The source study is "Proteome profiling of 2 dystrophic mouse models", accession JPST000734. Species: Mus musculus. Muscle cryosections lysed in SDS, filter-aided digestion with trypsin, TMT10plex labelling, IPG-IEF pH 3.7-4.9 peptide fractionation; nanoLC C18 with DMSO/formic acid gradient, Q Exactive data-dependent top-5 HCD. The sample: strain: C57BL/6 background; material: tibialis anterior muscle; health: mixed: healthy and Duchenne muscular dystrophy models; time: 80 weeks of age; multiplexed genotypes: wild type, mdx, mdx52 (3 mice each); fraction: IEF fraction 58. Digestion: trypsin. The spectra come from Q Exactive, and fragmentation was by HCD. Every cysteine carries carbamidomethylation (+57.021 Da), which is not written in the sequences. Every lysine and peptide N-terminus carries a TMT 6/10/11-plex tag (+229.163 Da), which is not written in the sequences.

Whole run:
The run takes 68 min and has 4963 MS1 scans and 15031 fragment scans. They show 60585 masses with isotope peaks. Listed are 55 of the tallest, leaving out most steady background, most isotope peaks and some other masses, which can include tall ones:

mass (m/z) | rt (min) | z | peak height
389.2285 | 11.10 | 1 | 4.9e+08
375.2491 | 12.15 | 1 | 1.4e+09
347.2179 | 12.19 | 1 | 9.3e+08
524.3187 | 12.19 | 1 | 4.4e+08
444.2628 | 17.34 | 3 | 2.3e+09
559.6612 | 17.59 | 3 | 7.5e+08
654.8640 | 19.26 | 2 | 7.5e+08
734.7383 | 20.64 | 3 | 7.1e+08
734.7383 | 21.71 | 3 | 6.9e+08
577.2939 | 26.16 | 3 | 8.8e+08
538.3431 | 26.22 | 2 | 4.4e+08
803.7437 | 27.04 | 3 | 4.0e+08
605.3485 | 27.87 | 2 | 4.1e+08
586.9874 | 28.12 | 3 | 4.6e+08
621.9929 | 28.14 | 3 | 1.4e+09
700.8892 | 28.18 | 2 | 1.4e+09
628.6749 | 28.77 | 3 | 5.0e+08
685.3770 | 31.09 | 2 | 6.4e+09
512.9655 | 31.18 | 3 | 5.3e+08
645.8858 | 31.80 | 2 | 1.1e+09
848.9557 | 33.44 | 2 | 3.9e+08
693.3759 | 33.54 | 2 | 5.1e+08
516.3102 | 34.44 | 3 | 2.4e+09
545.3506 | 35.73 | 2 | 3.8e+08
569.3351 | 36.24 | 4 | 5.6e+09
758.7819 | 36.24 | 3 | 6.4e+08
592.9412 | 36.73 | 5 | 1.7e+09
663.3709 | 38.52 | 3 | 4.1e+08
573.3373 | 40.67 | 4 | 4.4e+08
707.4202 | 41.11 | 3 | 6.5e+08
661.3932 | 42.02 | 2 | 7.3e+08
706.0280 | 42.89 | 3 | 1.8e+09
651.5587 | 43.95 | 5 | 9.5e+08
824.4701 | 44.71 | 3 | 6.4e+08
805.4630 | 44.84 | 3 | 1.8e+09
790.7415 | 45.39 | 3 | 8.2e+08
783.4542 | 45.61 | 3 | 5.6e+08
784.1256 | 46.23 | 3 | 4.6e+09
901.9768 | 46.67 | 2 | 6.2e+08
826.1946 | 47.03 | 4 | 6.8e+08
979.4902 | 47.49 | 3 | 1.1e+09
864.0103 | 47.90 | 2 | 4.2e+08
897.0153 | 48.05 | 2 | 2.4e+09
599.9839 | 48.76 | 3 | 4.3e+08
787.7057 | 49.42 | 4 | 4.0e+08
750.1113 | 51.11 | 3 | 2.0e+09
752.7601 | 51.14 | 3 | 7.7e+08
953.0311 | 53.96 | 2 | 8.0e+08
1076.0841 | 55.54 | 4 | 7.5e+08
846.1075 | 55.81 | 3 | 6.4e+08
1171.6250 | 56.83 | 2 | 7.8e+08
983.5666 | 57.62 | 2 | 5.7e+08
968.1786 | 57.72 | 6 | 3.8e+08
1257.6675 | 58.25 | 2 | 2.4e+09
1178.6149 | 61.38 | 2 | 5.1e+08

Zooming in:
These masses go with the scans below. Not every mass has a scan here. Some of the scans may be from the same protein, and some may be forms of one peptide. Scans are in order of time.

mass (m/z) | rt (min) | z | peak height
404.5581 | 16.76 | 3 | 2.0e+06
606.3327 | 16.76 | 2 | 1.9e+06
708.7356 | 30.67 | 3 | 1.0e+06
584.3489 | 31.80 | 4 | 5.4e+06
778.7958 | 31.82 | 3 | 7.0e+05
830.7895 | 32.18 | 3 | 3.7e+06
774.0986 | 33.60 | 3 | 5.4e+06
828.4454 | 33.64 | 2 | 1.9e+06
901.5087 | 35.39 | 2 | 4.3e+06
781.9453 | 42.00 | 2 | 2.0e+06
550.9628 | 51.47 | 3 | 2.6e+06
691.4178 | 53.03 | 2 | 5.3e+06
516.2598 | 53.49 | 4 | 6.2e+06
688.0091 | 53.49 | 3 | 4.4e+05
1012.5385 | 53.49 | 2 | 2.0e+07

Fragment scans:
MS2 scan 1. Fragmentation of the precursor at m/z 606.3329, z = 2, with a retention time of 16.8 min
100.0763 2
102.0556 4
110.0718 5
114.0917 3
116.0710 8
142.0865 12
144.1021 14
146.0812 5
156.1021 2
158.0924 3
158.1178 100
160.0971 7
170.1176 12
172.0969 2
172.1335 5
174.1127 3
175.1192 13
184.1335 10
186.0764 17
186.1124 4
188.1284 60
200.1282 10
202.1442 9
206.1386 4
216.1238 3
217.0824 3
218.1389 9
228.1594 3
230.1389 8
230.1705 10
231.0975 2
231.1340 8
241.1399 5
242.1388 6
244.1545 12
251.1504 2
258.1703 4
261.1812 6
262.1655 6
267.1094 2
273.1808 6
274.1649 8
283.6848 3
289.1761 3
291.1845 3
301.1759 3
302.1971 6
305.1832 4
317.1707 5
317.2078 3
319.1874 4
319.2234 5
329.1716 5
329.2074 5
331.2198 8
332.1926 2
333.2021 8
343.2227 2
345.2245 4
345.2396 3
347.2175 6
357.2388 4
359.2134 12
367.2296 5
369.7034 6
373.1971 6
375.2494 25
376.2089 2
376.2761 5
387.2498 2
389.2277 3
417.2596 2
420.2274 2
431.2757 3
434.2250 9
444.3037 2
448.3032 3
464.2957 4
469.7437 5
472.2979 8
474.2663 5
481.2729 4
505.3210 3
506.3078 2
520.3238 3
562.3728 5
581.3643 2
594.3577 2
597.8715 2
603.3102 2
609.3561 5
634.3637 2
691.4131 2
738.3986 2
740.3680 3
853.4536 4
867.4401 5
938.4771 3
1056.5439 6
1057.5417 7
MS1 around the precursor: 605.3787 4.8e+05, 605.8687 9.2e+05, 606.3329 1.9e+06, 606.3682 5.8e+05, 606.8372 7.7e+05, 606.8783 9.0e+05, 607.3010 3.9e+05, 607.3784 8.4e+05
Fragment annotation:
y1	175.1192
b1	359.2134
intact tag	230.1705
b5++	434.2250
b2	472.2979
a1	331.2198
b4++	369.7034
b6++	469.7437
b5	867.4401
b3	609.3561
imm H	110.0718
y4	474.2663
y7	853.4536
imm E	102.0556
y3	345.2245
y1-NH3	158.0924
b6	938.4771
y6	740.3680
a3	581.3643
a2	444.3037
b4	738.3986
y5	603.3102
Top candidate: ELHEEAVR (99%)
Protein: Dystrophin (Dmd, P11531)

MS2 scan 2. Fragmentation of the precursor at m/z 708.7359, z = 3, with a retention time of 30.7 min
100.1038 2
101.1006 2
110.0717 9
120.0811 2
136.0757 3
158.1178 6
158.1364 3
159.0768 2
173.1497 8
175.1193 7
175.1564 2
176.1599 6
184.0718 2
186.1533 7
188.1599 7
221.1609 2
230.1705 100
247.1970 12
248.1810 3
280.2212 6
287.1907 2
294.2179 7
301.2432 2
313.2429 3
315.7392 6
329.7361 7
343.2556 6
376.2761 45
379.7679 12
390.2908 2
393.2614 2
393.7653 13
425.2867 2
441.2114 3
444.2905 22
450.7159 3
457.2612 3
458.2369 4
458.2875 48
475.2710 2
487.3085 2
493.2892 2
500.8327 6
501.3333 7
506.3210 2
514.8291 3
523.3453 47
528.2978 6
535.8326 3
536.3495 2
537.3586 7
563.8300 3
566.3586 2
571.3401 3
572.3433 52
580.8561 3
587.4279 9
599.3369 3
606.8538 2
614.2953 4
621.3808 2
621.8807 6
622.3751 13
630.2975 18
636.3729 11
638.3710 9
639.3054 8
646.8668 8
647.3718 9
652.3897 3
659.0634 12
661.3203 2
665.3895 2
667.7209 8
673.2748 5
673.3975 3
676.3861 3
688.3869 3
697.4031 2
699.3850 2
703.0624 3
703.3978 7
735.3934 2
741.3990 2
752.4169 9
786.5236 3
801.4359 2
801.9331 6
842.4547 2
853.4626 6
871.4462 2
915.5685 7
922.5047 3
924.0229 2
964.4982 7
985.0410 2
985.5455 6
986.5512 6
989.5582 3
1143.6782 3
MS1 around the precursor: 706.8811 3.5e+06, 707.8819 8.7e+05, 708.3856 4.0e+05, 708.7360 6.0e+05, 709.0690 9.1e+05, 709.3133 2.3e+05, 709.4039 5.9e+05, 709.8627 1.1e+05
Fragment annotation:
intact tag	230.1705
b6++	572.3433
b4++	458.2875
y2	523.3453
y1	376.2761
b3++	393.7653
b7++	636.3729
b1	587.4279
y4	752.4169
y3	638.3710
b2++	329.7361
b4	915.5685
y6-NH3	964.4982
b1++	294.2179
precursor-NH3+++ isotope	703.3978
y5	853.4626
b5++	514.8291
b6-NH3++	563.8300
b3	786.5236
b6	1143.6782
precursor-NH3+++	703.0624
b10++	801.4359
imm F	120.0811
y2-NH3	506.3210
y4-NH3	735.3934
Top candidate: KAQEIDQTNDFK (99%)
Protein: Isovaleryl-CoA dehydrogenase, mitochondrial (Ivd, Q9JHI5)

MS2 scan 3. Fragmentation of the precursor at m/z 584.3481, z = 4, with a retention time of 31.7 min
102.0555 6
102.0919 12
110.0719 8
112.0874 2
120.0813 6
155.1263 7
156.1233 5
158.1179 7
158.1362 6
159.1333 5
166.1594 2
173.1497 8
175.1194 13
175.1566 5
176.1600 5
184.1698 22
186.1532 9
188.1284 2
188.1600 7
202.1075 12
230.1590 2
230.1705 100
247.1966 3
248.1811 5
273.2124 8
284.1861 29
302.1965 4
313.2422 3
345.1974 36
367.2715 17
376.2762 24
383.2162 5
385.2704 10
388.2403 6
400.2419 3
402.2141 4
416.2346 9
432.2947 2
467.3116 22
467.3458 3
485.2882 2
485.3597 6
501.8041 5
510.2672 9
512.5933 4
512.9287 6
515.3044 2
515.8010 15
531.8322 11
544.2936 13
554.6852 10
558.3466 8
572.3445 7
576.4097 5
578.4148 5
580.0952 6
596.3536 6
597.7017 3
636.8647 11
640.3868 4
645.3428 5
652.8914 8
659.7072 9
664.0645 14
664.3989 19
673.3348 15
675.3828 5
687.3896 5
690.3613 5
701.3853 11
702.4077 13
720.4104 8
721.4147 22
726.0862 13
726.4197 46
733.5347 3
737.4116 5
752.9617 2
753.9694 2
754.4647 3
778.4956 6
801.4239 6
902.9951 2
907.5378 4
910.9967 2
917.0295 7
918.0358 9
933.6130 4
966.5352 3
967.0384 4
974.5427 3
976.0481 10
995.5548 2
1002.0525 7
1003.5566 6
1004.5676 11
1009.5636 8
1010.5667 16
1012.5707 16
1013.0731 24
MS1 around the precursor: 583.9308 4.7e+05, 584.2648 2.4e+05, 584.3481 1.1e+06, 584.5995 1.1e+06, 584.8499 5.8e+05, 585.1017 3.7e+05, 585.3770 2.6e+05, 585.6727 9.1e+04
Fragment annotation:
intact tag	230.1705
b1	345.1974
y1	376.2762
y4++	467.3116
y11+++ isotope	664.3989
y2++	367.2715
b4	673.3348
b5++	515.8010
y11+++	664.0645
b3	544.2936
y5++	531.8322
b7++	636.8647
b8++	701.3853
y8+++	554.6852
b2	416.2346
y7++	652.8914
int(AEK)	558.3466
b6++	572.3445
a2	388.2403
precursor-NH3++++	580.0952
imm E	102.0555
b10++	801.4239
y6++	596.3536
int(Q[Deamidated]AEK)	687.3896
a4	645.3428
y10+++	640.3868
y4	933.6130
y9+++	597.7017
y2	733.5347
Top candidate: DAQEKLEQ[Deamidated]AEKK (99%)
Protein: Tropomyosin beta chain (Tpm2, P58774)

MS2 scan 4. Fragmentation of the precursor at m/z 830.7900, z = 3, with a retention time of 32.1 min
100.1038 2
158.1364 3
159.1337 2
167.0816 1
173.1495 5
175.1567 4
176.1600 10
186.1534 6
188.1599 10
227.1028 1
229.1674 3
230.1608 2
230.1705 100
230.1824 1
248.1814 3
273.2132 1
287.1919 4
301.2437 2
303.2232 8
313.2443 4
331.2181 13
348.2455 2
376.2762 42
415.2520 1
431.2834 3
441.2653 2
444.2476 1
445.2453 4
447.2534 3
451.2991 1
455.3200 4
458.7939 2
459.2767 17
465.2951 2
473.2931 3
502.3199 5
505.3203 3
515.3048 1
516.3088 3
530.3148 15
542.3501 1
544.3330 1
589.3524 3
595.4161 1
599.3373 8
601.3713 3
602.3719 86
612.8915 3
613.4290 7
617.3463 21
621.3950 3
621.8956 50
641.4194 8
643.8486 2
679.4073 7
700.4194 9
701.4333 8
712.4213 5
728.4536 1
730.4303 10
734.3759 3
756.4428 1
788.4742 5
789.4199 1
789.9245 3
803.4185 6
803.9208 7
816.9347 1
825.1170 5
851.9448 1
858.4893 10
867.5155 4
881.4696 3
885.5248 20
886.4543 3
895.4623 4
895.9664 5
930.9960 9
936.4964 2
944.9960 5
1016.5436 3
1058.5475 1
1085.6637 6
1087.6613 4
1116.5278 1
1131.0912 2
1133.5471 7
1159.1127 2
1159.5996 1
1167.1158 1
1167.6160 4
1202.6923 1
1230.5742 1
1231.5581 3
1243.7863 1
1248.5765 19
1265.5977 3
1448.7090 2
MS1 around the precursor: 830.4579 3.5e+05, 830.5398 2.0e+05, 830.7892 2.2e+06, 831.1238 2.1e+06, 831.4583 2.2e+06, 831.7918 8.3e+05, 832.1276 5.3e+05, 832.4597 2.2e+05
Fragment annotation:
intact tag	230.1705
y3	602.3719
y7++	621.8956
y1	376.2762
b4	617.3463
y6	885.5248
b9	1248.5765
b2	459.2767
b3	530.3148
b1	331.2181
b5	730.4303
b6	858.4893
y4	701.4333
b4-H2O	599.3373
a1	303.2232
int(KPSV)	641.4194
b8	1133.5471
y8++	679.4073
b10++ isotope	803.9208
b10++	803.4185
b13++	944.9960
a3	502.3199
y5	788.4742
b12++ isotope	895.9664
precursor-NH3+++	825.1170
b5-H2O	712.4213
b12++	895.4623
y6-H2O	867.5155
int(KP)	455.3200
int(DK)	473.2931
y2	505.3203
a4	589.3524
a2	431.2834
y7-H2O++	612.8915
b12-H2O++	886.4543
b9-NH3	1231.5581
y14++	1016.5436
b2-H2O	441.2653
int(PE)	227.1028
int(KPS)	542.3501
y10++	816.9347
b8-NH3	1116.5278
b11++	851.9448
b9-H2O	1230.5742
Top candidate: TQASIQCDDKPSVPEK (99%)
Protein: Xin actin-binding repeat-containing protein 2 (Xirp2, Q4U4S6)

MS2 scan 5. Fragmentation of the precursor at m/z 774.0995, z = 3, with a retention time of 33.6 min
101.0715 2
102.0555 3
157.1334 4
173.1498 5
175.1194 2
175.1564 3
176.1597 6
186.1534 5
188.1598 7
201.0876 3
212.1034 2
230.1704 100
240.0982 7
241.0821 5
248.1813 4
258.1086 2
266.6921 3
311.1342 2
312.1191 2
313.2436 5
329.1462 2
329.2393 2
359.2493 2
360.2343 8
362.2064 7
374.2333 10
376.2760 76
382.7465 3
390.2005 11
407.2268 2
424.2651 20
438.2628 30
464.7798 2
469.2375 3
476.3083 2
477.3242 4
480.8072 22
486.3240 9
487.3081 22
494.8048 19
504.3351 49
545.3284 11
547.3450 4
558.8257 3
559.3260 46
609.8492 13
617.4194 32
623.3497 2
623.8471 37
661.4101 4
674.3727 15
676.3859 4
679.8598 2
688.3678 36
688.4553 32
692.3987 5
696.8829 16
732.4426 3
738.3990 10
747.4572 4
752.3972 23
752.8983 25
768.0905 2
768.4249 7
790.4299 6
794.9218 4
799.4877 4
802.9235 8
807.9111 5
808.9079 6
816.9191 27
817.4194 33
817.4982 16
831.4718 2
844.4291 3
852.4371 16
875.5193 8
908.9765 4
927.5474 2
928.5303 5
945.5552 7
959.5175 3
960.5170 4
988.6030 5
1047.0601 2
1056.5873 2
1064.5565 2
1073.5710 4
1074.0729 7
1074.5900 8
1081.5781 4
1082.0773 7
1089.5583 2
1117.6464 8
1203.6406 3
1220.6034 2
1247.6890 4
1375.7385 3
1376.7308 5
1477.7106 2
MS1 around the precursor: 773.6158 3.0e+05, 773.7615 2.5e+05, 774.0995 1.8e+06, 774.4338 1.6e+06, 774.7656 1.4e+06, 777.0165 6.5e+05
Fragment annotation:
intact tag	230.1704
y1	376.2760
y2	504.3351
b5++	559.3260
b6++	623.8471
b7++	688.3678
b9++ isotope	817.4194
y3	617.4194
y4	688.4553
b3++	438.2628
b9++	816.9191
b8++ isotope	752.8983
b8++	752.3972
y2-NH3	487.3081
b4++	494.8048
y5	817.4982
b10++	852.4371
b1	390.2005
b2++	374.2333
y2-H2O	486.3240
y7	1074.5900
b5	1117.6464
b3	875.5193
int(EQ-H2O)	240.0982
a1	362.2064
precursor-NH3+++	768.4249
y6	945.5552
b9-H2O++	807.9111
b4	988.6030
y6-NH3	928.5303
b7 isotope	1376.7308
b11++	908.9765
b2	747.4572
imm E	102.0555
int(Q[Deamidated]A)	201.0876
y8	1203.6406
b7	1375.7385
int(QQ[Deamidated]A)	329.1462
b7-NH3++	679.8598
precursor-H2O+++	768.0905
int(EQ)	258.1086
y7-H2O	1056.5873
y1-NH3	359.2493
imm Q	101.0715
Top candidate: CKQLEEEQQ[Deamidated]ALQK (99%)
Protein: Tropomyosin beta chain (Tpm2, P58774)

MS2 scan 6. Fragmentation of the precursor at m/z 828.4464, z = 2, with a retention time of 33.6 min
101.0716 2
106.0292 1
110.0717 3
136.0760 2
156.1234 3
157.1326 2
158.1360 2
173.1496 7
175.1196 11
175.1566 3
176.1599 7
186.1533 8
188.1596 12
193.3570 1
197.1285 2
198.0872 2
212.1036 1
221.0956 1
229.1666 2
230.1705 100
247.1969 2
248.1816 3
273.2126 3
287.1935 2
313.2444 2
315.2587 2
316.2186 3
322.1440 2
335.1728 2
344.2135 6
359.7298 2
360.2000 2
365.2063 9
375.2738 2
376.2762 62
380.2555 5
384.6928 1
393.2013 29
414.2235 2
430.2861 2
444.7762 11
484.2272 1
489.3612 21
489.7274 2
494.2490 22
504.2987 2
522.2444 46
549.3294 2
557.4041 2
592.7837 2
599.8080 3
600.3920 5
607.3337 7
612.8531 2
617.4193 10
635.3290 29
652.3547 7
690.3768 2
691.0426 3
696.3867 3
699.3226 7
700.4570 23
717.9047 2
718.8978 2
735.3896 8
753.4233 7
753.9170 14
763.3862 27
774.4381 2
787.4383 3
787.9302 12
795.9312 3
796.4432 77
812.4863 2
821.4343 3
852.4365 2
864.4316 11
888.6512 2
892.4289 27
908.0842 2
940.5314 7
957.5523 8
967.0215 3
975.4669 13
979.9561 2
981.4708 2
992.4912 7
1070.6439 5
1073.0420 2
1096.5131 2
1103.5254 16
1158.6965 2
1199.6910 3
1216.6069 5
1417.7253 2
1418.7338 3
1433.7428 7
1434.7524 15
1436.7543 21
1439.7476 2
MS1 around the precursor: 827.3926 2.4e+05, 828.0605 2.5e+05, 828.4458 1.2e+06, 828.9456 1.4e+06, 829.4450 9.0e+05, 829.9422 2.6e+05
Fragment annotation:
intact tag	230.1705
precursor-CH4SO++	796.4432
y1	376.2762
b2	522.2444
b3	635.3290
b1	393.2013
b5	892.4289
b4	763.3862
y4-CH4SO	700.4570
a2	494.2490
y2	489.3612
b7-CH4SO	1103.5254
b6-CH4SO	975.4669
a5	864.4316
y3	617.4193
a1	365.2063
y6-CH4SO	957.5523
a4	735.3896
a3	607.3337
y3-NH3	600.3920
b8-CH4SO	1216.6069
y7-CH4SO	1070.6439
y8-CH4SO	1199.6910
imm Q	101.0716
Top candidate: M[Dioxidation]ELQEM[Oxidation]QLK (90%)
Protein: Tropomyosin beta chain (Tpm2, P58774)

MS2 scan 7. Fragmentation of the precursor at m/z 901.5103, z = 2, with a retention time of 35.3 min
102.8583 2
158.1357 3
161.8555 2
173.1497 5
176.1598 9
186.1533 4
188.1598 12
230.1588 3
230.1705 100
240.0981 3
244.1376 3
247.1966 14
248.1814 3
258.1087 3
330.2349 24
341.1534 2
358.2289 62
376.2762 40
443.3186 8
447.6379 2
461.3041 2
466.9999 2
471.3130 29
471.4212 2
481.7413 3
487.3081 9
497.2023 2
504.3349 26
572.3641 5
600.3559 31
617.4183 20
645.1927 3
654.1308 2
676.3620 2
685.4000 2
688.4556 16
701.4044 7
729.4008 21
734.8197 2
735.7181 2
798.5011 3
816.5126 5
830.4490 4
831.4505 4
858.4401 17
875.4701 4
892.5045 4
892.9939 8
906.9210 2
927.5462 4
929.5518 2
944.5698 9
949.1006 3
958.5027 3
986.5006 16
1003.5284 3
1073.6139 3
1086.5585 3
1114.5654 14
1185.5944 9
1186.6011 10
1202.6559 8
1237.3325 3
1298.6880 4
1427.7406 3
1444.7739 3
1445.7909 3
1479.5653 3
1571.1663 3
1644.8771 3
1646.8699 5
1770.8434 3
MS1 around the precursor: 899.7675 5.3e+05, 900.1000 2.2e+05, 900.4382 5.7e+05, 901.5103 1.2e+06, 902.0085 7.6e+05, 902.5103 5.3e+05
Relative to scan 5, the neutral mass is about 518.27 Da lighter. Shared peaks include scan 5's y1, y2, y3 and y4.
Fragment annotation:
intact tag	230.1705
b1	358.2289
y1	376.2762
b3	600.3559
b2	471.3130
y2	504.3349
a1	330.2349
b4	729.4008
y3	617.4183
b5	858.4401
y4	688.4556
b6	986.5006
b7	1114.5654
b8 isotope	1186.6011
y6	944.5698
b8	1185.5944
y2-NH3	487.3081
a2	443.3186
precursor-NH3++	892.9939
y8	1202.6559
a4	701.4044
a3	572.3641
y5	816.5126
b9	1298.6880
precursor-H2O++	892.5045
y6-NH3	927.5462
a5 isotope	831.4505
a5	830.4490
a7	1086.5585
int(EQ)	258.1087
y10	1444.7739
y7	1073.6139
a6	958.5027
int(EQ-H2O)	240.0981
Top candidate: QLEEEQQALQK (99%)
Protein: Tropomyosin beta chain (Tpm2, P58774)

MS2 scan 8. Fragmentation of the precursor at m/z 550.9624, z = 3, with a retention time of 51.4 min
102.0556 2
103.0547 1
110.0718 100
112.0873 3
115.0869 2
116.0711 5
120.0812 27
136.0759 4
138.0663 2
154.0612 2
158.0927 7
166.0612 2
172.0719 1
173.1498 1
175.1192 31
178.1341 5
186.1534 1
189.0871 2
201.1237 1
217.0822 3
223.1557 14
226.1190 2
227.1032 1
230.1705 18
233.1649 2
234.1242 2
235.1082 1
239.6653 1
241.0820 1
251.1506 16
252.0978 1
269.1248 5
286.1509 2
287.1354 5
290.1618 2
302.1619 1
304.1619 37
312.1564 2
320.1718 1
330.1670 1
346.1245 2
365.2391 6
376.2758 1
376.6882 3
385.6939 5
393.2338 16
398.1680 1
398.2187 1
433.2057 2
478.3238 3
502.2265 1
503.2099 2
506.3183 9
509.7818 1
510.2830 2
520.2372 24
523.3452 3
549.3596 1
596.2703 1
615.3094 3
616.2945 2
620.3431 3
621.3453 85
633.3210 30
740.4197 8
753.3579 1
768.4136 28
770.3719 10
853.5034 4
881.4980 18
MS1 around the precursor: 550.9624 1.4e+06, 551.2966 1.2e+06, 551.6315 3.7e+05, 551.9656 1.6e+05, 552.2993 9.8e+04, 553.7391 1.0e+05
Fragment annotation:
imm H	110.0718
b3	621.3453
y2	304.1619
y1	175.1192
y5	633.3210
b4	768.4136
imm F	120.0812
y4	520.2372
intact tag	230.1705
b5	881.4980
int(LH)	251.1506
b1	393.2338
int(LH-CO)	223.1557
b2	506.3183
a4	740.4197
y1-NH3	158.0927
a1	365.2391
y2-NH3	287.1354
y6++	385.6939
a5	853.5034
imm Y	136.0759
int(SE)	217.0822
a2	478.3238
y5-H2O	615.3094
imm R-NH3	112.0873
y6-H2O++	376.6882
y3	433.2057
y4-NH3	503.2099
y5-NH3	616.2945
imm E	102.0556
y2-H2O	286.1509
int(LSE-H2O)	312.1564
int(SEE)	346.1245
int(SE-CO)	189.0871
b6++	509.7818
y4-H2O	502.2265
int(FLH)	398.2187
y6-NH3	753.3579
int(LS)	201.1237
int(LSE)	330.1670
Top candidate: YIDFLHLSEER (99%)
Protein: Histone-lysine N-methyltransferase Smyd1 (Smyd1, P97443)

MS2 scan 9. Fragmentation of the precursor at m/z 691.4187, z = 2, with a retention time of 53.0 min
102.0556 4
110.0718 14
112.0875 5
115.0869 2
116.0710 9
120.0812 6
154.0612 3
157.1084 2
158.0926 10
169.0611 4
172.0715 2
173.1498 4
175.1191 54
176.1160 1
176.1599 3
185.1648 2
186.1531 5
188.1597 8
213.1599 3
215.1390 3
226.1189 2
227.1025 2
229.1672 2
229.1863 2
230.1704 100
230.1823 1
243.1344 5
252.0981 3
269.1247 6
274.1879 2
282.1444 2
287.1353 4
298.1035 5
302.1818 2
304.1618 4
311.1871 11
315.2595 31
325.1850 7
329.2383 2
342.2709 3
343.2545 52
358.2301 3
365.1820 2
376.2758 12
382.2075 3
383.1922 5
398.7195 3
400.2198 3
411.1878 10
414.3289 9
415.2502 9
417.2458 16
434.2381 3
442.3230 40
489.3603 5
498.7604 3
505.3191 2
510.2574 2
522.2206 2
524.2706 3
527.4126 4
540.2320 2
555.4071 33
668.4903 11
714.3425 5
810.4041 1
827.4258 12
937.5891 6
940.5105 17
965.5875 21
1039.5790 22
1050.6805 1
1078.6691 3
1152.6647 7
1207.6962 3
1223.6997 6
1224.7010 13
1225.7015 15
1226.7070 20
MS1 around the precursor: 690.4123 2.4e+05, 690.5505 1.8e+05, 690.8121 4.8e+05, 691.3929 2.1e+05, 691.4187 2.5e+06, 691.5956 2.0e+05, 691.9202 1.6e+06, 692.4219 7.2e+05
Fragment annotation:
intact tag	230.1704
y1	175.1191
b1	343.2545
b2	442.3230
b3	555.4071
a1	315.2595
y9	1039.5790
b7	965.5875
y8	940.5105
y3	417.2458
y7	827.4258
b4	668.4903
y1-NH3	158.0926
int(LEGE[Dehydrated])	411.1878
a2	414.3289
a7	937.5891
int(LE)	243.1344
y6	714.3425
int(EGE[Dehydrated])	298.1035
imm R-NH3	112.0875
a3	527.4126
imm E	102.0556
y2-NH3	287.1353
int(GE[Dehydrated])	169.0611
y2	304.1618
int(LE-CO)	215.1390
y3-NH3	400.2198
b8	1078.6691
int(VI)	213.1599
y1-H2O	157.1084
int(VI-CO)	185.1648
int(GE[Dehydrated]L)	282.1444
a8	1050.6805
y7-NH3	810.4041
Top candidate: LVILEGE[Dehydrated]LER (45%); LVILE[Dehydrated]GELER (40%)
Protein: Tropomyosin beta chain (Tpm2, P58774)

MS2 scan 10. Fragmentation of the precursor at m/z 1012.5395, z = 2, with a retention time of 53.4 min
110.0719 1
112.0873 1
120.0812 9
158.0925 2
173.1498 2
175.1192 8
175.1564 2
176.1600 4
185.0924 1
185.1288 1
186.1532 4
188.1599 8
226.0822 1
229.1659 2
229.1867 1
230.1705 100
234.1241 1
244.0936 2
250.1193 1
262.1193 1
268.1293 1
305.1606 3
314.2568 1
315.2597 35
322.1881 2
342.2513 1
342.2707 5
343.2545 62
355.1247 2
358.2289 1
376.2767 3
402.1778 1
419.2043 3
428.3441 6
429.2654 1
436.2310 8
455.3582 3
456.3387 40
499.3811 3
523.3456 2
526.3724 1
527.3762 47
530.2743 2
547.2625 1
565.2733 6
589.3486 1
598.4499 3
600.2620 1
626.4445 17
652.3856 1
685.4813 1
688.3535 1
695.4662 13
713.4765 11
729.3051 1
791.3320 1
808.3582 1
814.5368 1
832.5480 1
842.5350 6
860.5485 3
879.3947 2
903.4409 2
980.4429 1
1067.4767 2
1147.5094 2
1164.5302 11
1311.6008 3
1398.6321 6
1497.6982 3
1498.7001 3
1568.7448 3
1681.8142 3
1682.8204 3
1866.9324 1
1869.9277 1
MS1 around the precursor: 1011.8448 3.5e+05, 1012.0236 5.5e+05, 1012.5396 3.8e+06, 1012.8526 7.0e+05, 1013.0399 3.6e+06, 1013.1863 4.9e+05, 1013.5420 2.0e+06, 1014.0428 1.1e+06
Fragment annotation:
intact tag	230.1705
b1	343.2545
b3	527.3762
b2	456.3387
a1	315.2597
b4	626.4445
b5-H2O	695.4662
y10	1164.5302
b5	713.4765
imm F	120.0812
y3	436.2310
y1	175.1192
y4	565.2733
y12	1398.6321
b6-H2O	842.5350
a2	428.3441
y3-NH3	419.2043
a3	499.3811
a4	598.4499
y15 isotope	1682.8204
y11	1311.6008
y14	1568.7448
b6	860.5485
y13 isotope	1498.7001
y13	1497.6982
y15	1681.8142
y2-NH3	305.1606
y2	322.1881
y1-NH3	158.0925
int(NE)	244.0936
y7	879.3947
y9	1067.4767
y10-NH3	1147.5094
int(NF-CO)	234.1241
int(IA)	185.1288
y8	980.4429
y6-NH3	791.3320
a5	685.4813
int(NE-H2O)	226.0822
int(PSTANE)	600.2620
imm R-NH3	112.0873
a6	832.5480
int(NF)	262.1193
y6	808.3582
y4-H2O	547.2625
int(PS)	185.0924
Top candidate: IIAVSFPSTANEENFR (99%)
Protein: Tensin-1 (Tns1, E9Q0S6)

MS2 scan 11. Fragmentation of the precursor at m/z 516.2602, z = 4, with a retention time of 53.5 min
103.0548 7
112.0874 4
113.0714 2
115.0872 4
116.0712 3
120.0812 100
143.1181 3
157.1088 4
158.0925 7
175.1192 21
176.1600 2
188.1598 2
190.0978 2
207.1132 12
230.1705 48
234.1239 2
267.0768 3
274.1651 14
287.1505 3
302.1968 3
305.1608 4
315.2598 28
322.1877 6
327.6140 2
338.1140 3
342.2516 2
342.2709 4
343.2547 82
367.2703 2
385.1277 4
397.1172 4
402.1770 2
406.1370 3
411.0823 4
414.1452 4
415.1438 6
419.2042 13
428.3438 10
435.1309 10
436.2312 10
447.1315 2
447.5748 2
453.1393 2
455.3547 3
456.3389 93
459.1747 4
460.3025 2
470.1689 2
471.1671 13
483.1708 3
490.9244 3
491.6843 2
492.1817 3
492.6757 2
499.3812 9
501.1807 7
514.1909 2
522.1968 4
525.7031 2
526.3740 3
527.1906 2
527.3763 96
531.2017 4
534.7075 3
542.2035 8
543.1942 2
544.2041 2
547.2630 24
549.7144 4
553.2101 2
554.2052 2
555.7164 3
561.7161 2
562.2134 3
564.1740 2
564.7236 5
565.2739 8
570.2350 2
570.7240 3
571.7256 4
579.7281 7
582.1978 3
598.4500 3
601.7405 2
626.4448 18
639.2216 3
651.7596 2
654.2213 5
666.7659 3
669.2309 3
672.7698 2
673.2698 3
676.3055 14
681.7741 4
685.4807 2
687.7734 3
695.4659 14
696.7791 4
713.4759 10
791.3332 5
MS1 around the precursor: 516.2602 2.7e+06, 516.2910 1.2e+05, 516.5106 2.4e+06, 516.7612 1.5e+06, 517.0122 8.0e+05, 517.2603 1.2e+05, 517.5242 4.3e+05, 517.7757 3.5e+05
Relative to scan 10, this peptide measures about 37.95 Da heavier. Shared peaks include scan 10's b2, b3, b4, b5, y1, y2, y3 and y4.
Fragment annotation:
imm F	120.0812
b3	527.3763
b2	456.3389
b1	343.2547
intact tag	230.1705
a1	315.2598
y4-H2O	547.2630
y1	175.1192
b4	626.4448
b5-H2O	695.4659
y3-NH3	419.2042
b5	713.4759
y3	436.2312
a2	428.3438
a3	499.3812
y4	565.2739
y8-NH3++	501.1807
y1-NH3	158.0925
y6-NH3++	415.1438
y2	322.1877
int(NE[Cation:Ca]E)	411.0823
imm R-NH3	112.0874
y1-H2O	157.1088
y7++	459.1747
y2-NH3	305.1608
a4	598.4500
y11-NH3++	666.7659
y10++	601.7405
a5	685.4807
y9++	553.2101
Top candidate: IIAVSFPSTANEENFR with a calcium ion in place of two protons (+37.947 Da); the site is not settled (90%)
Protein: Tensin-1 (Tns1, E9Q0S6)

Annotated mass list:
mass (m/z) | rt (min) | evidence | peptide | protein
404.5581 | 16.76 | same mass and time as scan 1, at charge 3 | ELHEEAVR | Dmd
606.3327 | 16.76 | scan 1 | ELHEEAVR | Dmd
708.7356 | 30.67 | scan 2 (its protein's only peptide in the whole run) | KAQEIDQTNDFK | Ivd (rests on one peptide)
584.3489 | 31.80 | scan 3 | DAQEKLEQ[Deamidated]AEKK | Tpm2
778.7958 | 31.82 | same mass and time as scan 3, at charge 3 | DAQEKLEQ[Deamidated]AEKK | Tpm2
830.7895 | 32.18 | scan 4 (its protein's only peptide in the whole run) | TQASIQCDDKPSVPEK | Xirp2 (rests on one peptide)
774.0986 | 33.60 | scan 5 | CKQLEEEQQ[Deamidated]ALQK | Tpm2
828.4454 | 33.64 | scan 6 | M[Dioxidation]ELQEM[Oxidation]QLK | Tpm2
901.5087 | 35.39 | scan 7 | QLEEEQQALQK | Tpm2
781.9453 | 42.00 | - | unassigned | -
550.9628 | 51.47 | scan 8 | YIDFLHLSEER | Smyd1
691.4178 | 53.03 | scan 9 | LVILEGE[Dehydrated]LER (site uncertain) | Tpm2
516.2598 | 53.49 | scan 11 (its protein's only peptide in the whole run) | IIAVSFPSTANEENFR and a calcium ion in place of two protons (+37.947 Da), position not fixed by the fragments | Tns1 (rests on one peptide)
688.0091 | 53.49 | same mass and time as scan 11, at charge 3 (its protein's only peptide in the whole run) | IIAVSFPSTANEENFR with a calcium ion in place of two protons (+37.947 Da) (unlocalised) | Tns1 (rests on one peptide)
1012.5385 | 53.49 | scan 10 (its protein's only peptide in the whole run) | IIAVSFPSTANEENFR | Tns1 (rests on one peptide)

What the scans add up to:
- Scans 3, 5, 6, 7 and 9: 5 peptides of Tropomyosin beta chain (Tpm2, P58774). These scans cover residues 36-48, 66-77, 141-149 and 169-178 of its 284 residues.